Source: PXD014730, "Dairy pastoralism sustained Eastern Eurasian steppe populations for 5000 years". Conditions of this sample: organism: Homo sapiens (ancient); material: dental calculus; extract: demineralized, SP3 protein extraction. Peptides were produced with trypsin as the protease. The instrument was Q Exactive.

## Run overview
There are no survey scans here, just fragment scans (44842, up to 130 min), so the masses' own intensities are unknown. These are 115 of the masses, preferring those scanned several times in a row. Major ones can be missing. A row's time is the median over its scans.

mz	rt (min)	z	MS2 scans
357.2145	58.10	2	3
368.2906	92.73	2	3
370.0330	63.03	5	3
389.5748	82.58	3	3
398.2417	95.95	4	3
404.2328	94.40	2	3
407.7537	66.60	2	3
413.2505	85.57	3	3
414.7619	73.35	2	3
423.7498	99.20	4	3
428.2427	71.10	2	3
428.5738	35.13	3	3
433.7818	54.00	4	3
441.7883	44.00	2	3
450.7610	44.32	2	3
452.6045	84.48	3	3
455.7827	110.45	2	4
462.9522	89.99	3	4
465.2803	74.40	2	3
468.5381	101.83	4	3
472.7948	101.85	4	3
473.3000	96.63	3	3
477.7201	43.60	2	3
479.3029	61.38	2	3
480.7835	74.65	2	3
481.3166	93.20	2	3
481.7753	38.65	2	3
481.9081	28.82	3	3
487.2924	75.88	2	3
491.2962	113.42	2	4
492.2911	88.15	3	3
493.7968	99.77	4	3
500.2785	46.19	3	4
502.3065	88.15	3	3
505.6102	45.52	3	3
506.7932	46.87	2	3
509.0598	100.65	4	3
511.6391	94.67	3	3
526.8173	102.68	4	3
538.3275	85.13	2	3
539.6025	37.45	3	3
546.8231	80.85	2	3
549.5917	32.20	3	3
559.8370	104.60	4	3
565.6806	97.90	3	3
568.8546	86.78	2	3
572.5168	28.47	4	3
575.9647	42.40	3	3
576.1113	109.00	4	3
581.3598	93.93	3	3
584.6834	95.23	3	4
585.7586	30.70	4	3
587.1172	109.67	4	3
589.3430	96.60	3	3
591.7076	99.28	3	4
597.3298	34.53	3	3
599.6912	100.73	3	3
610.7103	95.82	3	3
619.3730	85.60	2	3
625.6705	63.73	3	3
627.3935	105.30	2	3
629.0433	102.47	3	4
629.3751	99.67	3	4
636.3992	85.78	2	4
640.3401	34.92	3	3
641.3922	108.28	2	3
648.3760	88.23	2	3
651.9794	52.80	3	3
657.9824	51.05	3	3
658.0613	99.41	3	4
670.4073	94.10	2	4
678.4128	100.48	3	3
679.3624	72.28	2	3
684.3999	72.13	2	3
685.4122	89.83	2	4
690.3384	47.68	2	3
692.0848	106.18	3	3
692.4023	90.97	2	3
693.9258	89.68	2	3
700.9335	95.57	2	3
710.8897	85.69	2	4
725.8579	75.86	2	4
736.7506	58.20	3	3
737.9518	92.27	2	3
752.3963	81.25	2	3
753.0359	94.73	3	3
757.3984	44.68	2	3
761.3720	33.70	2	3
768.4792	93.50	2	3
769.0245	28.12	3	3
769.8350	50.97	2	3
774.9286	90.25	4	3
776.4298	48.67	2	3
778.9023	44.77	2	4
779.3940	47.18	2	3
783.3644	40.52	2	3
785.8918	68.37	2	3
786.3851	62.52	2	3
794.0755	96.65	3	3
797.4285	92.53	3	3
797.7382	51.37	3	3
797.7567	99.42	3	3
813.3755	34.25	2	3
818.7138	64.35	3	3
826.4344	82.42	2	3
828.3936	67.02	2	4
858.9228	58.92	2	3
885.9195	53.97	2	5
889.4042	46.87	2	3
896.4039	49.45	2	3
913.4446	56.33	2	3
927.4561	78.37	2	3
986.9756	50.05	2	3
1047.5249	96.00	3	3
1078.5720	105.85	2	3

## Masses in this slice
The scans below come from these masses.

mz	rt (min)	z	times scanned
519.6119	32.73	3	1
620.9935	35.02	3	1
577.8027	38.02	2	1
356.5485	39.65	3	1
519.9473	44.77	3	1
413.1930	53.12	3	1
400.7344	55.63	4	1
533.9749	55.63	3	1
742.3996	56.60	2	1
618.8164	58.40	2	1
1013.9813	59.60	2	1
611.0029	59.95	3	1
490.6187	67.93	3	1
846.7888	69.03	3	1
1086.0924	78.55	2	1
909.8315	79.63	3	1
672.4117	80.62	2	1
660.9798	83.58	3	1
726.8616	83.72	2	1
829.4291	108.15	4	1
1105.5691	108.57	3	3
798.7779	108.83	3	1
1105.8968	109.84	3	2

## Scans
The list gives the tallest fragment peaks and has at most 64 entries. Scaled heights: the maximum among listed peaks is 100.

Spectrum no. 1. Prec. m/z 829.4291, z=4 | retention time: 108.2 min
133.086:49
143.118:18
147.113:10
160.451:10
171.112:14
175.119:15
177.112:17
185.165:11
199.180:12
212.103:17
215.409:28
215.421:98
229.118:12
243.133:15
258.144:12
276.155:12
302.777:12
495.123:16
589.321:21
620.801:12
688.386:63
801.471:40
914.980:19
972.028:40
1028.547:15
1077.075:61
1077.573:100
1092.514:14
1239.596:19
Ranked matches:
1. GLSTGLGDEGGFAPNLDSNREALELIVEAIEK (0.90)
Ions assigned: [(147.113, "y1"), (276.155, "y2"), (589.321, "y5"), (688.386, "y6"), (801.471, "y7"), (914.980, "y16^2"), (1028.547, "y18^2"), (1077.075, "y19^2"), (171.112, "b2"), (258.144, "b3"), (143.118, "a2"), (1077.573, "y19^2 iso1")]

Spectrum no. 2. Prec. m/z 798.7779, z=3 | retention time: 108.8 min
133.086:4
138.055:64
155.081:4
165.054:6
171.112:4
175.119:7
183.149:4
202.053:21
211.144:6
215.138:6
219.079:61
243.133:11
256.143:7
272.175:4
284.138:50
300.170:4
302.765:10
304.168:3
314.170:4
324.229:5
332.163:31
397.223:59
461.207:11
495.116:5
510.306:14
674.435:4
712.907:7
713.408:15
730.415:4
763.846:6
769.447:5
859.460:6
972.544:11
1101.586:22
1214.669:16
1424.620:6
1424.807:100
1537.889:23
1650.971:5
Ranked matches:
1. AM[Oxidation]LEPWIIPLLEIEAEQVKR (0.99)
Ions assigned: [(175.119, "y1"), (730.415, "y6"), (859.460, "y7"), (972.544, "y8"), (1101.586, "y9"), (1214.669, "y10"), (1424.807, "y12"), (712.907, "y12^2"), (1537.889, "y13"), (769.447, "y13^2"), (1650.971, "y14"), (219.079, "b2"), (332.163, "b3"), (461.207, "b4"), (155.081, "b2-CH4SO"), (304.168, "a3"), (183.149, "internal-IP-CO"), (211.144, "internal-IP"), (215.138, "internal-LE-CO"), (243.133, "internal-LE"), (256.143, "internal-PW-CO"), (272.175, "internal-WI-CO"), (284.138, "internal-PW"), (300.170, "internal-WI"), (314.170, "internal-IEA"), (324.229, "internal-IIP"), (397.223, "internal-PWI"), (510.306, "internal-PWII")]

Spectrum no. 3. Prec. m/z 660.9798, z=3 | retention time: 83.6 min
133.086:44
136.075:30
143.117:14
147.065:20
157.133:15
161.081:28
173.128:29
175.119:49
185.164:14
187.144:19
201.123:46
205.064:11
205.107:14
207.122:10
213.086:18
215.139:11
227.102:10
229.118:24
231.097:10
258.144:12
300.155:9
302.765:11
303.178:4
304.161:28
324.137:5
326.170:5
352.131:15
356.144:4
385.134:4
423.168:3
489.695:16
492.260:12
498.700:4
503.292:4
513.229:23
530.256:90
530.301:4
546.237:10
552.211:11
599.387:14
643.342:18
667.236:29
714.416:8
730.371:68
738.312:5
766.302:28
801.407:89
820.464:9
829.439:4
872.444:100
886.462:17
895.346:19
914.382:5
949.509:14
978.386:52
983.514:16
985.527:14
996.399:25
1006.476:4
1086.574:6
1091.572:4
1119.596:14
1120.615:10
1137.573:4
Ranked matches:
1. M[Oxidation]GFAEDVETIAASLPEQ[Deamidated]R (0.98)
Ions assigned: [(175.119, "y1"), (304.161, "y2"), (530.256, "y4"), (643.342, "y5"), (730.371, "y6"), (801.407, "y7"), (872.444, "y8"), (985.527, "y9"), (1086.574, "y10"), (205.064, "b2"), (352.131, "b3"), (423.168, "b4"), (552.211, "b5"), (667.236, "b6"), (766.302, "b7"), (895.346, "b8"), (996.399, "b9"), (513.229, "y4-NH3"), (978.386, "b9-H2O"), (324.137, "a3"), (738.312, "a7"), (173.128, "internal-SL-CO"), (187.144, "internal-TI-CO"), (201.123, "internal-SL"), (213.086, "internal-ET-H2O"), (215.139, "internal-TI"), (227.102, "internal-PE"), (229.118, "internal-VE"), (231.097, "internal-ET"), (356.144, "internal-PEQ[Deamidated]")]

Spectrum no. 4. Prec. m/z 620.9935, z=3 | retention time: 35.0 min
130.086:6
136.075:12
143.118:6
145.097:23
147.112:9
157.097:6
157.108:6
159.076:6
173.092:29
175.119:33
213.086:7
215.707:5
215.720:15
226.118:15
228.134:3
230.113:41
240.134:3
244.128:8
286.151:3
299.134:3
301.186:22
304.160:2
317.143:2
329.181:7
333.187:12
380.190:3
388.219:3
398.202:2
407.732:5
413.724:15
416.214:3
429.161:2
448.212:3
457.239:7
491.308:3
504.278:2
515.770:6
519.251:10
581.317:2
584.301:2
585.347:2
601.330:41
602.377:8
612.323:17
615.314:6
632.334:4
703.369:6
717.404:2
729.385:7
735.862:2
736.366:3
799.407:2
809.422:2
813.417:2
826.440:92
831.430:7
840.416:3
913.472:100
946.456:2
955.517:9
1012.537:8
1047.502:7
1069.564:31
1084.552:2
Ranked matches:
1. RFLGKPN[Deamidated]TDQAIADSAR (0.95)
Ions assigned: [(175.119, "y1"), (333.187, "y3"), (448.212, "y4"), (519.251, "y5"), (632.334, "y6"), (703.369, "y7"), (831.430, "y8"), (416.214, "y8^2"), (946.456, "y9"), (1047.502, "y10"), (602.377, "b5"), (407.732, "b7^2"), (515.770, "b9^2"), (615.314, "b11^2"), (157.108, "y1-H2O"), (813.417, "y8-H2O"), (585.347, "b5-NH3"), (799.407, "b15-H2O^2")]

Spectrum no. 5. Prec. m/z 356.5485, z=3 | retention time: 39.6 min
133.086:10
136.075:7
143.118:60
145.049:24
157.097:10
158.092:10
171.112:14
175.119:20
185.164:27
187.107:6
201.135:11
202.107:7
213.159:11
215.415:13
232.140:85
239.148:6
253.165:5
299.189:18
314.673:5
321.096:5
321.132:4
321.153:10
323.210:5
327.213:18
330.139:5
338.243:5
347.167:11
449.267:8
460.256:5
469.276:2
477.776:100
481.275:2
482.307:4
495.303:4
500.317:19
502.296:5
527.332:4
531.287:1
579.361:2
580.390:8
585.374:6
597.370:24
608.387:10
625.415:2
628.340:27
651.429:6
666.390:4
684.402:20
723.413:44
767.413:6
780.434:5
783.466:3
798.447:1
Ranked matches:
1. IGIRPAIDGR (0.99)
Ions assigned: [(175.119, "y1"), (232.140, "y2"), (347.167, "y3"), (531.287, "y5"), (628.340, "y6"), (314.673, "y6^2"), (449.267, "y8^2"), (477.776, "y9^2"), (171.112, "b2"), (608.387, "b6"), (158.092, "y1-NH3"), (330.139, "y3-NH3"), (767.413, "y7-NH3"), (143.118, "a2"), (580.390, "a6"), (327.213, "internal-GIR")]

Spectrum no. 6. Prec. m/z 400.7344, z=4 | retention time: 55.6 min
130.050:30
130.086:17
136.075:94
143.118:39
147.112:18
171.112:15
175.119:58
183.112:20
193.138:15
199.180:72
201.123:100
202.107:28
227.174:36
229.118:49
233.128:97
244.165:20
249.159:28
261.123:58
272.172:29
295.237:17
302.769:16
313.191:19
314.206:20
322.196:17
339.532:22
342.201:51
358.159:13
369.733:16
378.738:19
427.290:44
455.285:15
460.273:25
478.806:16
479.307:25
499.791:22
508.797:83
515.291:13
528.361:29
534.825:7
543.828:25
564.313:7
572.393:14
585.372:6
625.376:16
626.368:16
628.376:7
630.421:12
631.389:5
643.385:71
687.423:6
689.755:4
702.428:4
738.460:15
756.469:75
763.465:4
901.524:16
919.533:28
Ranked matches:
1. ILDLEPYLDRKPK (0.99)
Ions assigned: [(147.112, "y1"), (244.165, "y2"), (528.361, "y4"), (643.385, "y5"), (322.196, "y5^2"), (756.469, "y6"), (378.738, "y6^2"), (919.533, "y7"), (460.273, "y7^2"), (508.797, "y8^2"), (339.532, "y8^3"), (227.174, "b2"), (342.201, "b3"), (455.285, "b4"), (130.086, "y1-NH3"), (625.376, "y5-H2O"), (313.191, "y5-H2O^2"), (738.460, "y6-H2O"), (369.733, "y6-H2O^2"), (901.524, "y7-H2O"), (499.791, "y8-H2O^2"), (564.313, "y9-H2O^2"), (199.180, "a2"), (314.206, "a3"), (427.290, "a4"), (201.123, "internal-LD-CO"), (229.118, "internal-LD"), (233.128, "internal-PY-CO"), (261.123, "internal-PY"), (358.159, "internal-DLE"), (136.075, "imm. Y")]

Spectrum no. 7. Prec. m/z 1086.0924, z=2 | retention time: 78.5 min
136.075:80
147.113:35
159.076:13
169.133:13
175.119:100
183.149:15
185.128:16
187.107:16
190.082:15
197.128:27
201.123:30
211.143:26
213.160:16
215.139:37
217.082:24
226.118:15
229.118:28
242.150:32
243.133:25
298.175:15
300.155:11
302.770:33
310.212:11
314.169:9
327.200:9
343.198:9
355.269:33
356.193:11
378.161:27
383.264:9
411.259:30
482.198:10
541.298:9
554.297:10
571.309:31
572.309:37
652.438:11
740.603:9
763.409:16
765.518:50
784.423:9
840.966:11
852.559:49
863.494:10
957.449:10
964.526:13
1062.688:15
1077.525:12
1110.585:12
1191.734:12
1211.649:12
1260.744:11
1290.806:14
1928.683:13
Ranked matches: no reliable match

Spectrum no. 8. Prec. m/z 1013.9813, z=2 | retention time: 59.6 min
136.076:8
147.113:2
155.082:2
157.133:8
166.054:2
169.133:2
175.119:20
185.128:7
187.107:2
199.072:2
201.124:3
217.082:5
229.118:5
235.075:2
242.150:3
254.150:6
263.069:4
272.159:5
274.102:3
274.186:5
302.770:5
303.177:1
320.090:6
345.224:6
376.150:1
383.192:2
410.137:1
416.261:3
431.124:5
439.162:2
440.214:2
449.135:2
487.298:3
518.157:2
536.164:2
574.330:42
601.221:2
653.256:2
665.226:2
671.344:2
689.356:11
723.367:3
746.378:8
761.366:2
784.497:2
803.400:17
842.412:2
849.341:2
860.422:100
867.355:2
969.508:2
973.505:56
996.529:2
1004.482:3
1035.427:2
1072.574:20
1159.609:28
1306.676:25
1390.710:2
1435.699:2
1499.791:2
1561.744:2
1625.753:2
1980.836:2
Ranked matches:
1. ALSEGDM[Oxidation]FSVIGGGDSAAAVR selected as M+1 (0.99)
Ions assigned: [(175.119, "y1"), (274.186, "y2"), (345.224, "y3"), (416.261, "y4"), (487.298, "y5"), (574.330, "y6"), (689.356, "y7"), (746.378, "y8"), (803.400, "y9"), (860.422, "y10"), (973.505, "y11"), (1072.574, "y12"), (1159.609, "y13"), (1306.676, "y14"), (1625.753, "y17"), (185.128, "b2"), (272.159, "b3"), (867.355, "b8"), (671.344, "y7-H2O"), (842.412, "y10-H2O"), (1435.699, "y15-H2O"), (254.150, "b3-H2O"), (383.192, "b4-H2O"), (440.214, "b5-H2O"), (849.341, "b8-H2O"), (157.133, "a2"), (1004.482, "prec-H2O^2"), (187.107, "internal-SV"), (199.072, "internal-SE-H2O"), (201.124, "internal-LS"), (217.082, "internal-SE"), (235.075, "internal-DM[Oxidation]-CO"), (242.150, "internal-AAV"), (263.069, "internal-DM[Oxidation]"), (274.102, "internal-SEG"), (320.090, "internal-GDM[Oxidation]"), (410.137, "internal-DM[Oxidation]F"), (449.135, "internal-EGDM[Oxidation]")]

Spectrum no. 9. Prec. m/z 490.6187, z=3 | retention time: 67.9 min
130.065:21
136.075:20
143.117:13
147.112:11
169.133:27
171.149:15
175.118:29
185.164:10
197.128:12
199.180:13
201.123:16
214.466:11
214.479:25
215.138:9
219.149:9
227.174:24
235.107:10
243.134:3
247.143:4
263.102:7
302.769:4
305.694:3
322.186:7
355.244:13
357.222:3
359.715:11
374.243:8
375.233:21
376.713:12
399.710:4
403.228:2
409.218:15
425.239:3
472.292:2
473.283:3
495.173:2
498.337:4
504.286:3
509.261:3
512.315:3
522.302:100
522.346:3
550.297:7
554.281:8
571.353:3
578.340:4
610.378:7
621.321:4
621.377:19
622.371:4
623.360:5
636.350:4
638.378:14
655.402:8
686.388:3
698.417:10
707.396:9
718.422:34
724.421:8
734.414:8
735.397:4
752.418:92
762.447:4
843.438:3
Ranked matches:
1. VVRPWNPVISRF (0.99)
Ions assigned: [(322.186, "y2"), (409.218, "y3"), (522.302, "y4"), (718.422, "y6"), (359.715, "y6^2"), (636.350, "y10^2"), (355.244, "b3"), (638.378, "b5"), (752.418, "b6"), (376.713, "b6^2"), (425.239, "b7^2"), (504.286, "y4-H2O"), (734.414, "b6-H2O"), (735.397, "b6-NH3"), (171.149, "a2"), (610.378, "a5"), (724.421, "a6"), (169.133, "internal-PV-CO"), (197.128, "internal-PV"), (201.123, "internal-IS"), (357.222, "internal-ISR"), (554.281, "internal-RPWN")]

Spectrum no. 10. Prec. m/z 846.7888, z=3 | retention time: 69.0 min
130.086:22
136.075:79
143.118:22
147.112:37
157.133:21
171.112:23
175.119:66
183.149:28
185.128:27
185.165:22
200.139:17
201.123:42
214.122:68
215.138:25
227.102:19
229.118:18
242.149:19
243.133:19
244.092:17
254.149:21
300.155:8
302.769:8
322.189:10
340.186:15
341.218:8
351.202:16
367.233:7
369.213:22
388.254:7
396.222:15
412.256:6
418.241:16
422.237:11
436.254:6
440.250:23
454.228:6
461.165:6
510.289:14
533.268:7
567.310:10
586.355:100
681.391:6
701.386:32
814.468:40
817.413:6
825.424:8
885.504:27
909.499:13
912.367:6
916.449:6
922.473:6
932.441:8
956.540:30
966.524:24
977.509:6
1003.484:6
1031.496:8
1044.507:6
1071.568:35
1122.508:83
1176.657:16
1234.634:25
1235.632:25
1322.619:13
Ranked matches:
1. AKAPELAVEGPIQYDAAIDPTVAAK (0.99)
Ions assigned: [(147.112, "y1"), (388.254, "y4"), (586.355, "y6"), (701.386, "y7"), (814.468, "y8"), (885.504, "y9"), (956.540, "y10"), (1071.568, "y11"), (1234.634, "y12"), (200.139, "b2"), (681.391, "b7"), (909.499, "b9"), (966.524, "b10"), (1176.657, "b12"), (130.086, "y1-NH3"), (201.123, "y2-NH3"), (254.149, "b3-NH3"), (143.118, "internal-AV-CO"), (157.133, "internal-LA-CO"), (171.112, "internal-AV"), (185.128, "internal-LA"), (215.138, "internal-EL-CO"), (227.102, "internal-PE"), (229.118, "internal-VE"), (242.149, "internal-IQ"), (243.133, "internal-EL"), (300.155, "internal-AVE"), (340.186, "internal-PEL"), (369.213, "internal-PTVA"), (396.222, "internal-GPIQ"), (440.250, "internal-PTVAA"), (510.289, "internal-PELAV"), (136.075, "imm. Y"), (1235.632, "y12 iso1")]

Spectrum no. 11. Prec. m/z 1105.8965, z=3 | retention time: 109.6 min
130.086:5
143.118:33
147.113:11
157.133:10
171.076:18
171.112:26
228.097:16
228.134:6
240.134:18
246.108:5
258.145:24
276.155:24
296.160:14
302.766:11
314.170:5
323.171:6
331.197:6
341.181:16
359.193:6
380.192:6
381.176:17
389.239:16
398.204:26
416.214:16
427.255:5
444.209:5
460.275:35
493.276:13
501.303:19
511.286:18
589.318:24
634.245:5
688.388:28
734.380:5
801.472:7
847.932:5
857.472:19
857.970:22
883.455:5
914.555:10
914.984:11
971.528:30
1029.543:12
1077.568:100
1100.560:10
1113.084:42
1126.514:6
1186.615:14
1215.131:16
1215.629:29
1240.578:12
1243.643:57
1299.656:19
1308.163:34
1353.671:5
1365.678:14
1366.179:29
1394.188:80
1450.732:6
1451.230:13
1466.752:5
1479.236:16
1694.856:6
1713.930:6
Against scan 1, this peptide measures about 0.98 Da heavier. Shared peaks include scan 1's b2, b3, y1, y2, y5, y6, y7 and y16^2. Shifted by that mass, divided by the ion's charge: that scan's y19^2 to 1077.568.
Ranked matches:
1. GLSTGLGDEGGFAPN[Deamidated]LDSNREALELIVEAIEK (0.98)
Ions assigned: [(147.113, "y1"), (276.155, "y2"), (389.239, "y3"), (460.275, "y4"), (589.318, "y5"), (688.388, "y6"), (801.472, "y7"), (914.555, "y8"), (1713.930, "y15"), (857.472, "y15^2"), (914.984, "y16^2"), (971.528, "y17^2"), (1077.568, "y19^2"), (1113.084, "y20^2"), (1186.615, "y21^2"), (1215.131, "y22^2"), (1243.643, "y23^2"), (1308.163, "y24^2"), (1365.678, "y25^2"), (1394.188, "y26^2"), (1450.732, "y27^2"), (1479.236, "y28^2"), (171.112, "b2"), (258.145, "b3"), (359.193, "b4"), (416.214, "b5"), (130.086, "y1-NH3"), (1299.656, "y24-NH3^2"), (240.134, "b3-H2O"), (341.181, "b4-H2O"), (398.204, "b5-H2O"), (511.286, "b6-H2O"), (143.118, "a2"), (331.197, "a4"), (228.097, "internal-STG-H2O"), (228.134, "internal-GLG"), (246.108, "internal-STG"), (296.160, "internal-EAL-H2O"), (314.170, "internal-EAL"), (427.255, "internal-ALEL"), (857.970, "y15^2 iso1"), (1215.629, "y22^2 iso1"), (1366.179, "y25^2 iso1"), (1451.230, "y27^2 iso1")]

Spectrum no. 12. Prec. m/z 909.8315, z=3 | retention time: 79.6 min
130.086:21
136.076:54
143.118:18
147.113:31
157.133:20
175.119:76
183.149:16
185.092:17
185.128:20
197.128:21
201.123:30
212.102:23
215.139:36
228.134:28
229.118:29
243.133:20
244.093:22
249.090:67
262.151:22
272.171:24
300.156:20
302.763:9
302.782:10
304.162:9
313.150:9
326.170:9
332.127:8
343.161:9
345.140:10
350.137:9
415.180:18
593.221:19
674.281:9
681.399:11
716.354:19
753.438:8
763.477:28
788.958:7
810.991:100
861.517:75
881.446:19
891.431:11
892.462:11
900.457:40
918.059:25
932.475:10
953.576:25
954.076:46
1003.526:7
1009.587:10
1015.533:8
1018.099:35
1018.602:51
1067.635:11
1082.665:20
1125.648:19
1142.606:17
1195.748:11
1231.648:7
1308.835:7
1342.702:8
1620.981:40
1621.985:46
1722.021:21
Ranked matches:
1. M[Oxidation]TTQDVEAITPNTLINIRPVTAAIK selected as M+1 (0.99)
Ions assigned: [(147.113, "y1"), (1082.665, "y10"), (1195.748, "y11"), (1308.835, "y12"), (1620.981, "y15"), (810.991, "y15^2"), (1722.021, "y16"), (861.517, "y16^2"), (918.059, "y17^2"), (953.576, "y18^2"), (1018.099, "y19^2"), (1067.635, "y20^2"), (249.090, "b2"), (350.137, "b3"), (593.221, "b5"), (130.086, "y1-NH3"), (1009.587, "y19-NH3^2"), (185.092, "b2-CH4SO"), (332.127, "b3-H2O"), (674.281, "b6-H2O"), (300.156, "internal-VEA"), (313.150, "internal-TPN"), (343.161, "internal-QDV"), (345.140, "internal-TQD"), (415.180, "internal-DVEA"), (954.076, "y18^2 iso1"), (1018.602, "y19^2 iso1"), (1621.985, "y15 iso1")]

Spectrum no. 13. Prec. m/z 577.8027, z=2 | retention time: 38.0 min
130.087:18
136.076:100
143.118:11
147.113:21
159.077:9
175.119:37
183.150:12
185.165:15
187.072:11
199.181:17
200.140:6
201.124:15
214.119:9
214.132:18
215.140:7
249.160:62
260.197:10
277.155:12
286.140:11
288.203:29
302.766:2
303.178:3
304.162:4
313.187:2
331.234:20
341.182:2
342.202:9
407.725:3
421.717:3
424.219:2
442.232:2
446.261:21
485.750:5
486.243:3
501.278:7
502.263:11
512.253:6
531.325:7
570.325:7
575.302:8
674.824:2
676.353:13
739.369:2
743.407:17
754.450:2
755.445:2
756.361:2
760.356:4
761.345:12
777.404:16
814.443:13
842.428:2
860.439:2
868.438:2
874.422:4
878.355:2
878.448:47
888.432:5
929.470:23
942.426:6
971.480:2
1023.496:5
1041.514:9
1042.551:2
Ranked matches:
1. LYTTTEDALK (0.99)
Ions assigned: [(147.113, "y1"), (260.197, "y2"), (331.234, "y3"), (446.261, "y4"), (575.302, "y5"), (676.353, "y6"), (777.404, "y7"), (878.448, "y8"), (1041.514, "y9"), (277.155, "b2"), (130.087, "y1-NH3"), (860.439, "y8-H2O"), (1023.496, "y9-H2O"), (512.253, "y9-H2O^2"), (249.160, "a2"), (159.077, "internal-DA-CO"), (187.072, "internal-DA"), (136.076, "imm. Y")]

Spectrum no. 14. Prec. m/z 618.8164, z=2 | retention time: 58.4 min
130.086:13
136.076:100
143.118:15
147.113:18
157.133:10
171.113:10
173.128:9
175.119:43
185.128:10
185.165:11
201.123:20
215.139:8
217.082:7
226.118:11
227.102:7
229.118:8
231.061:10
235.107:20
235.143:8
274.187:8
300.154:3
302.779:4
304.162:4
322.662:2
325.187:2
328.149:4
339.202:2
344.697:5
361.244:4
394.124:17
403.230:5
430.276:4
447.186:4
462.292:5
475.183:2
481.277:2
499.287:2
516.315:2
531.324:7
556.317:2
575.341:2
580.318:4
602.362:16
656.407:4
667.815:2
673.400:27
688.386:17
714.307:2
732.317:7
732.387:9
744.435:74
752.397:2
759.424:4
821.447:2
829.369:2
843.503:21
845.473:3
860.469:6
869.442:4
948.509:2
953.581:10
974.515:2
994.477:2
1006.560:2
Ranked matches:
1. DDYVAAATALAR (0.99)
Ions assigned: [(175.119, "y1"), (430.276, "y4"), (531.324, "y5"), (602.362, "y6"), (673.400, "y7"), (744.435, "y8"), (843.503, "y9"), (1006.560, "y10"), (231.061, "b2"), (394.124, "b3"), (475.183, "b4-H2O"), (143.118, "internal-VA-CO"), (157.133, "internal-AL-CO"), (171.113, "internal-VA"), (185.128, "internal-AL"), (136.076, "imm. Y")]

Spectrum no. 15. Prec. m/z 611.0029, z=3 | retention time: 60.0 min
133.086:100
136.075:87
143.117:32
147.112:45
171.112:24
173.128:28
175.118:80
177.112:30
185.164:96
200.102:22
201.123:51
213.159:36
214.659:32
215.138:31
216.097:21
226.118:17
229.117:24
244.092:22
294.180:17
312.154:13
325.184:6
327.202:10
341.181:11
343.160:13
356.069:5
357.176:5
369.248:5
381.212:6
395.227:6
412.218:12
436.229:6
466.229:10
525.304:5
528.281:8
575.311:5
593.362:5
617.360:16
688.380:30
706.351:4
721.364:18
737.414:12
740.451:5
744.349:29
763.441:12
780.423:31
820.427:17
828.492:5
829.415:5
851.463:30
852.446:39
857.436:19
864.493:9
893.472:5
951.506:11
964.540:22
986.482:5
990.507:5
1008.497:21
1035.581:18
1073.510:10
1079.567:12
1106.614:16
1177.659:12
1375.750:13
Ranked matches:
1. IVNEPTAAALAYGLDKGK (0.99)
Ions assigned: [(147.112, "y1"), (617.360, "y6"), (780.423, "y7"), (851.463, "y8"), (964.540, "y9"), (1035.581, "y10"), (1106.614, "y11"), (1177.659, "y12"), (1375.750, "y14"), (688.380, "y14^2"), (213.159, "b2"), (327.202, "b3"), (185.164, "a2"), (341.181, "internal-PTAA"), (343.160, "internal-VNE"), (412.218, "internal-PTAAA"), (525.304, "internal-PTAAAL"), (136.075, "imm. Y")]

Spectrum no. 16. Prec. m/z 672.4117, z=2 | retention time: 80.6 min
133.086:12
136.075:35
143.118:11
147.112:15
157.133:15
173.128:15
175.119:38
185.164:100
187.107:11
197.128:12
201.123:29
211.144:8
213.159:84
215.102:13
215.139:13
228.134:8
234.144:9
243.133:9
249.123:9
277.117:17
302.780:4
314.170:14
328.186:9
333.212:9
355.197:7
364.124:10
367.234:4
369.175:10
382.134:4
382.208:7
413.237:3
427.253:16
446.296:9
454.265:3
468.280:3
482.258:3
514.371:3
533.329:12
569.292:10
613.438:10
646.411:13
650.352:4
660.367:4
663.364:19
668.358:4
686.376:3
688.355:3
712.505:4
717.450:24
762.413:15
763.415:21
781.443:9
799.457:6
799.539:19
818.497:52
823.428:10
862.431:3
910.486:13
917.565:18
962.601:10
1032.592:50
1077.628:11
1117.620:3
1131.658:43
Ranked matches:
1. VLVDVTALSLVSK (0.99)
Ions assigned: [(147.112, "y1"), (234.144, "y2"), (333.212, "y3"), (446.296, "y4"), (533.329, "y5"), (646.411, "y6"), (717.450, "y7"), (818.497, "y8"), (917.565, "y9"), (1032.592, "y10"), (1131.658, "y11"), (213.159, "b2"), (427.253, "b4"), (185.164, "a2"), (173.128, "internal-VT-CO"), (187.107, "internal-VS"), (201.123, "internal-VT"), (215.102, "internal-VD"), (314.170, "internal-VDV"), (328.186, "internal-LVD")]

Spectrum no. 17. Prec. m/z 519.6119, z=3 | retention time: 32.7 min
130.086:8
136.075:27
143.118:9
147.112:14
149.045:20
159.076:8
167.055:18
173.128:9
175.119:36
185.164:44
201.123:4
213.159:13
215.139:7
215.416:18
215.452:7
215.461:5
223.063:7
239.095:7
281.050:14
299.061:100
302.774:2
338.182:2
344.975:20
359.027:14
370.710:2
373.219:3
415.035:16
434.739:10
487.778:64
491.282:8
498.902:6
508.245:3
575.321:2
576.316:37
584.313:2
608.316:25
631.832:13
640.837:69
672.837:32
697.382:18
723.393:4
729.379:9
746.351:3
Ranked matches:
1. VLESM[Oxidation]IQNPRPTR (0.99)
Ions assigned: [(175.119, "y1"), (373.219, "y3"), (370.710, "y6^2"), (434.739, "y7^2"), (491.282, "y8^2"), (608.316, "y10^2"), (672.837, "y11^2"), (729.379, "y12^2"), (213.159, "b2"), (723.393, "y6-NH3"), (576.316, "y10-CH4SO^2"), (640.837, "y11-CH4SO^2"), (697.382, "y12-CH4SO^2"), (185.164, "a2")]

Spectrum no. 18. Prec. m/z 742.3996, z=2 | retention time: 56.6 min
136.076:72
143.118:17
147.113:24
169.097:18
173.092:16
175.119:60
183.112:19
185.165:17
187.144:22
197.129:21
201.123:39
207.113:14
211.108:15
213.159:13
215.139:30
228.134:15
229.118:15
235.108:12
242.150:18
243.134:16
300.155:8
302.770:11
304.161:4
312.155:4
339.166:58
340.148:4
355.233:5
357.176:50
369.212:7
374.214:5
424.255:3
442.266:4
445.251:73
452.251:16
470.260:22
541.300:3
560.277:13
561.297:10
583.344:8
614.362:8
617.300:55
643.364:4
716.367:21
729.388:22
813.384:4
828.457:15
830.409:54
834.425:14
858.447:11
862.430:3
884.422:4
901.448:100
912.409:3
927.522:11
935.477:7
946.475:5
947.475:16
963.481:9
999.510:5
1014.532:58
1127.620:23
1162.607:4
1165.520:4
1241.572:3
Ranked matches:
1. EVQLLANVGDAAGAR (0.99)
Ions assigned: [(175.119, "y1"), (374.214, "y4"), (445.251, "y5"), (560.277, "y6"), (617.300, "y7"), (716.367, "y8"), (830.409, "y9"), (901.448, "y10"), (1014.532, "y11"), (1127.620, "y12"), (229.118, "b2"), (357.176, "b3"), (470.260, "b4"), (583.344, "b5"), (813.384, "y9-NH3"), (884.422, "y10-NH3"), (211.108, "b2-H2O"), (339.166, "b3-H2O"), (340.148, "b3-NH3"), (452.251, "b4-H2O"), (201.123, "a2"), (442.266, "a4"), (228.134, "internal-VQ"), (242.150, "internal-QL"), (355.233, "internal-QLL")]

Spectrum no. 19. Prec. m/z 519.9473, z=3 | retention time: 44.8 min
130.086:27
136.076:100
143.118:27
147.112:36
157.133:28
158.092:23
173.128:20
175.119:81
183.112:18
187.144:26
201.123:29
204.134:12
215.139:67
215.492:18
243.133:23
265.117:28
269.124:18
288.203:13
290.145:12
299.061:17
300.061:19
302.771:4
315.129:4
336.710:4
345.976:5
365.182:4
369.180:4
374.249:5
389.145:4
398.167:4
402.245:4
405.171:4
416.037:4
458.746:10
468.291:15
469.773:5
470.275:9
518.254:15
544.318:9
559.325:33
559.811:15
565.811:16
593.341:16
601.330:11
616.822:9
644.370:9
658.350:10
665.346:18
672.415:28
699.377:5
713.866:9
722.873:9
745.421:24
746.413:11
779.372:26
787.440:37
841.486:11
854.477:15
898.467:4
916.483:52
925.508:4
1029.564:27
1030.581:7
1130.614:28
Ranked matches:
1. LENATIEDLGQARK (0.50)
2. LENATLEDLGQARK (0.50)
Ions assigned (first sequence): [(147.112, "y1"), (374.249, "y3"), (559.325, "y5"), (672.415, "y6"), (336.710, "y6^2"), (787.440, "y7"), (916.483, "y8"), (458.746, "y8^2"), (1029.564, "y9"), (1130.614, "y10"), (565.811, "y10^2"), (601.330, "y11^2"), (658.350, "y12^2"), (722.873, "y13^2"), (243.133, "b2"), (130.086, "y1-NH3"), (898.467, "y8-H2O"), (713.866, "y13-H2O^2"), (215.139, "a2"), (315.129, "internal-ENA")]

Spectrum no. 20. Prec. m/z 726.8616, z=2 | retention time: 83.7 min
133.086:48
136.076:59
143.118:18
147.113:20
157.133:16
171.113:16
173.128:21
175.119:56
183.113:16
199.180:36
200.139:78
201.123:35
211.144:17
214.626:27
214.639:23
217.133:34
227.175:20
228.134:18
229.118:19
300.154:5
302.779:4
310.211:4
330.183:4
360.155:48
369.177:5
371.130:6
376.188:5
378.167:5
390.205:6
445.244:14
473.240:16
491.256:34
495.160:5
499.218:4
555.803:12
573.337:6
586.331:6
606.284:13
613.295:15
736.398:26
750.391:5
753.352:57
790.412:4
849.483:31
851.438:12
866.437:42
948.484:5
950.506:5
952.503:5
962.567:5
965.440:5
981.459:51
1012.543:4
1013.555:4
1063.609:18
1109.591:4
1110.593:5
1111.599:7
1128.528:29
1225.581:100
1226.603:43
Ranked matches: no peptide assigned

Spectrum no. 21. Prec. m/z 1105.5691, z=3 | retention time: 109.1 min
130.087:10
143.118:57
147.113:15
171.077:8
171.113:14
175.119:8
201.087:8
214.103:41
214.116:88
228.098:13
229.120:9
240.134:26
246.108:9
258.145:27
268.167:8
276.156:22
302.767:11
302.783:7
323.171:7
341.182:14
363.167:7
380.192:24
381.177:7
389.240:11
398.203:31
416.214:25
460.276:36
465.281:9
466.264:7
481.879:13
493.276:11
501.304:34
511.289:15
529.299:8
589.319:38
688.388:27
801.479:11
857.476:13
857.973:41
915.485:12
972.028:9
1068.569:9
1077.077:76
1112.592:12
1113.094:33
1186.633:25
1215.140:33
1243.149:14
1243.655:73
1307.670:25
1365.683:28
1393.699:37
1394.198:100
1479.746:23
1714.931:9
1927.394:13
Same neutral mass as scan 1, in a different charge state. Shared peaks include that scan's b2, b3, y1, y2, y5, y6, y7 and y19^2.
Ranked matches:
1. GLSTGLGDEGGFAPNLDSNREALELIVEAIEK (0.99)
Ions assigned: [(147.113, "y1"), (276.156, "y2"), (389.240, "y3"), (460.276, "y4"), (589.319, "y5"), (688.388, "y6"), (801.479, "y7"), (857.476, "y15^2"), (1077.077, "y19^2"), (1112.592, "y20^2"), (1243.149, "y23^2"), (1307.670, "y24^2"), (1393.699, "y26^2"), (171.113, "b2"), (258.145, "b3"), (416.214, "b5"), (529.299, "b6"), (130.087, "y1-NH3"), (1068.569, "y19-NH3^2"), (240.134, "b3-H2O"), (341.182, "b4-H2O"), (398.203, "b5-H2O"), (511.289, "b6-H2O"), (143.118, "a2"), (501.304, "a6"), (201.087, "internal-EA"), (228.098, "internal-STG-H2O"), (229.120, "internal-LD"), (246.108, "internal-STG"), (1394.198, "y26^2 iso1")]

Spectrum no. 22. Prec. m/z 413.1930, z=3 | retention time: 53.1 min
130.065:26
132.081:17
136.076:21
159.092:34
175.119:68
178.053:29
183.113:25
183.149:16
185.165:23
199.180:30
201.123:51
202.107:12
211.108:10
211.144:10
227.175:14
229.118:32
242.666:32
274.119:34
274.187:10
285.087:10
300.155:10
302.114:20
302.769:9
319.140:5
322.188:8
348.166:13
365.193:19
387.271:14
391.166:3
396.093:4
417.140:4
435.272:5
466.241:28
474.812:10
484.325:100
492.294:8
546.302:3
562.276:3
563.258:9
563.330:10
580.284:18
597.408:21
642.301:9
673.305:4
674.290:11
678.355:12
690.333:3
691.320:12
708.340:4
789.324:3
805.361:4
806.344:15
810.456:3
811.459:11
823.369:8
Ranked matches: no peptide assigned

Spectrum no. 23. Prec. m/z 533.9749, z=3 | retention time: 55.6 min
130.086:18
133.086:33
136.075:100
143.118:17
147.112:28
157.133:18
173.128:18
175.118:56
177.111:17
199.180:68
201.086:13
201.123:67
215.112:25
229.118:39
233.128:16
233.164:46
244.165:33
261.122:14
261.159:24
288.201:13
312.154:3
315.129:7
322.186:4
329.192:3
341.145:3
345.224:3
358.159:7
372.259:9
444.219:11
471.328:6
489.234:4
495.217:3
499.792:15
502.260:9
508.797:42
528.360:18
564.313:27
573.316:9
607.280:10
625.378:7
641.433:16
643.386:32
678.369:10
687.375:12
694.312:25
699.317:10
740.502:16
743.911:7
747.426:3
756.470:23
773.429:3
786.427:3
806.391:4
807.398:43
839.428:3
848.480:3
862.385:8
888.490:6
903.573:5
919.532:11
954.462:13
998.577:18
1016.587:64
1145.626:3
Same neutral mass as scan 6, in a different charge state and at about the same time. Recurring here: scan 6's y1, y2, y4, y5, y6, y7 and y8^2.
Ranked matches:
1. ILDLEPYLDRKPK (0.99)
Ions assigned: [(147.112, "y1"), (244.165, "y2"), (372.259, "y3"), (528.360, "y4"), (643.386, "y5"), (756.470, "y6"), (919.532, "y7"), (1016.587, "y8"), (508.797, "y8^2"), (1145.626, "y9"), (573.316, "y9^2"), (687.375, "y11^2"), (743.911, "y12^2"), (130.086, "y1-NH3"), (625.378, "y5-H2O"), (998.577, "y8-H2O"), (499.792, "y8-H2O^2"), (564.313, "y9-H2O^2"), (678.369, "y11-H2O^2"), (199.180, "a2"), (201.123, "internal-LD-CO"), (229.118, "internal-LD"), (233.128, "internal-PY-CO"), (261.122, "internal-PY"), (358.159, "internal-DLE"), (489.234, "internal-PYLD"), (773.429, "internal-PYLDRK"), (136.075, "imm. Y")]

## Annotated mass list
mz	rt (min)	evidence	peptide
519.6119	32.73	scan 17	VLESM[Oxidation]IQNPRPTR
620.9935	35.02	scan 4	RFLGKPN[Deamidated]TDQAIADSAR
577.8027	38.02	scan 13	LYTTTEDALK
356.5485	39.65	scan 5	IGIRPAIDGR
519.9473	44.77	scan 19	LENATIEDLGQARK (I or L uncertain)
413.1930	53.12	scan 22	unassigned
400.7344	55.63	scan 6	ILDLEPYLDRKPK
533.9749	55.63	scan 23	ILDLEPYLDRKPK
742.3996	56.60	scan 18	EVQLLANVGDAAGAR
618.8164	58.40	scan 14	DDYVAAATALAR
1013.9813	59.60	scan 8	ALSEGDM[Oxidation]FSVIGGGDSAAAVR selected as M+1
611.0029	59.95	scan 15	IVNEPTAAALAYGLDKGK
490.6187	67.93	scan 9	VVRPWNPVISRF
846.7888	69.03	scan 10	AKAPELAVEGPIQYDAAIDPTVAAK
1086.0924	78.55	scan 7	unassigned
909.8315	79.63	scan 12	M[Oxidation]TTQDVEAITPNTLINIRPVTAAIK selected as M+1
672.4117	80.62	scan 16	VLVDVTALSLVSK
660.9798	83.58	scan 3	M[Oxidation]GFAEDVETIAASLPEQ[Deamidated]R
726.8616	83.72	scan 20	unassigned
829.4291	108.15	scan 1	GLSTGLGDEGGFAPNLDSNREALELIVEAIEK
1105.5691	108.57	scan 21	GLSTGLGDEGGFAPNLDSNREALELIVEAIEK
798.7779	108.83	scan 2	AM[Oxidation]LEPWIIPLLEIEAEQVKR
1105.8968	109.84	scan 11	GLSTGLGDEGGFAPN[Deamidated]LDSNREALELIVEAIEK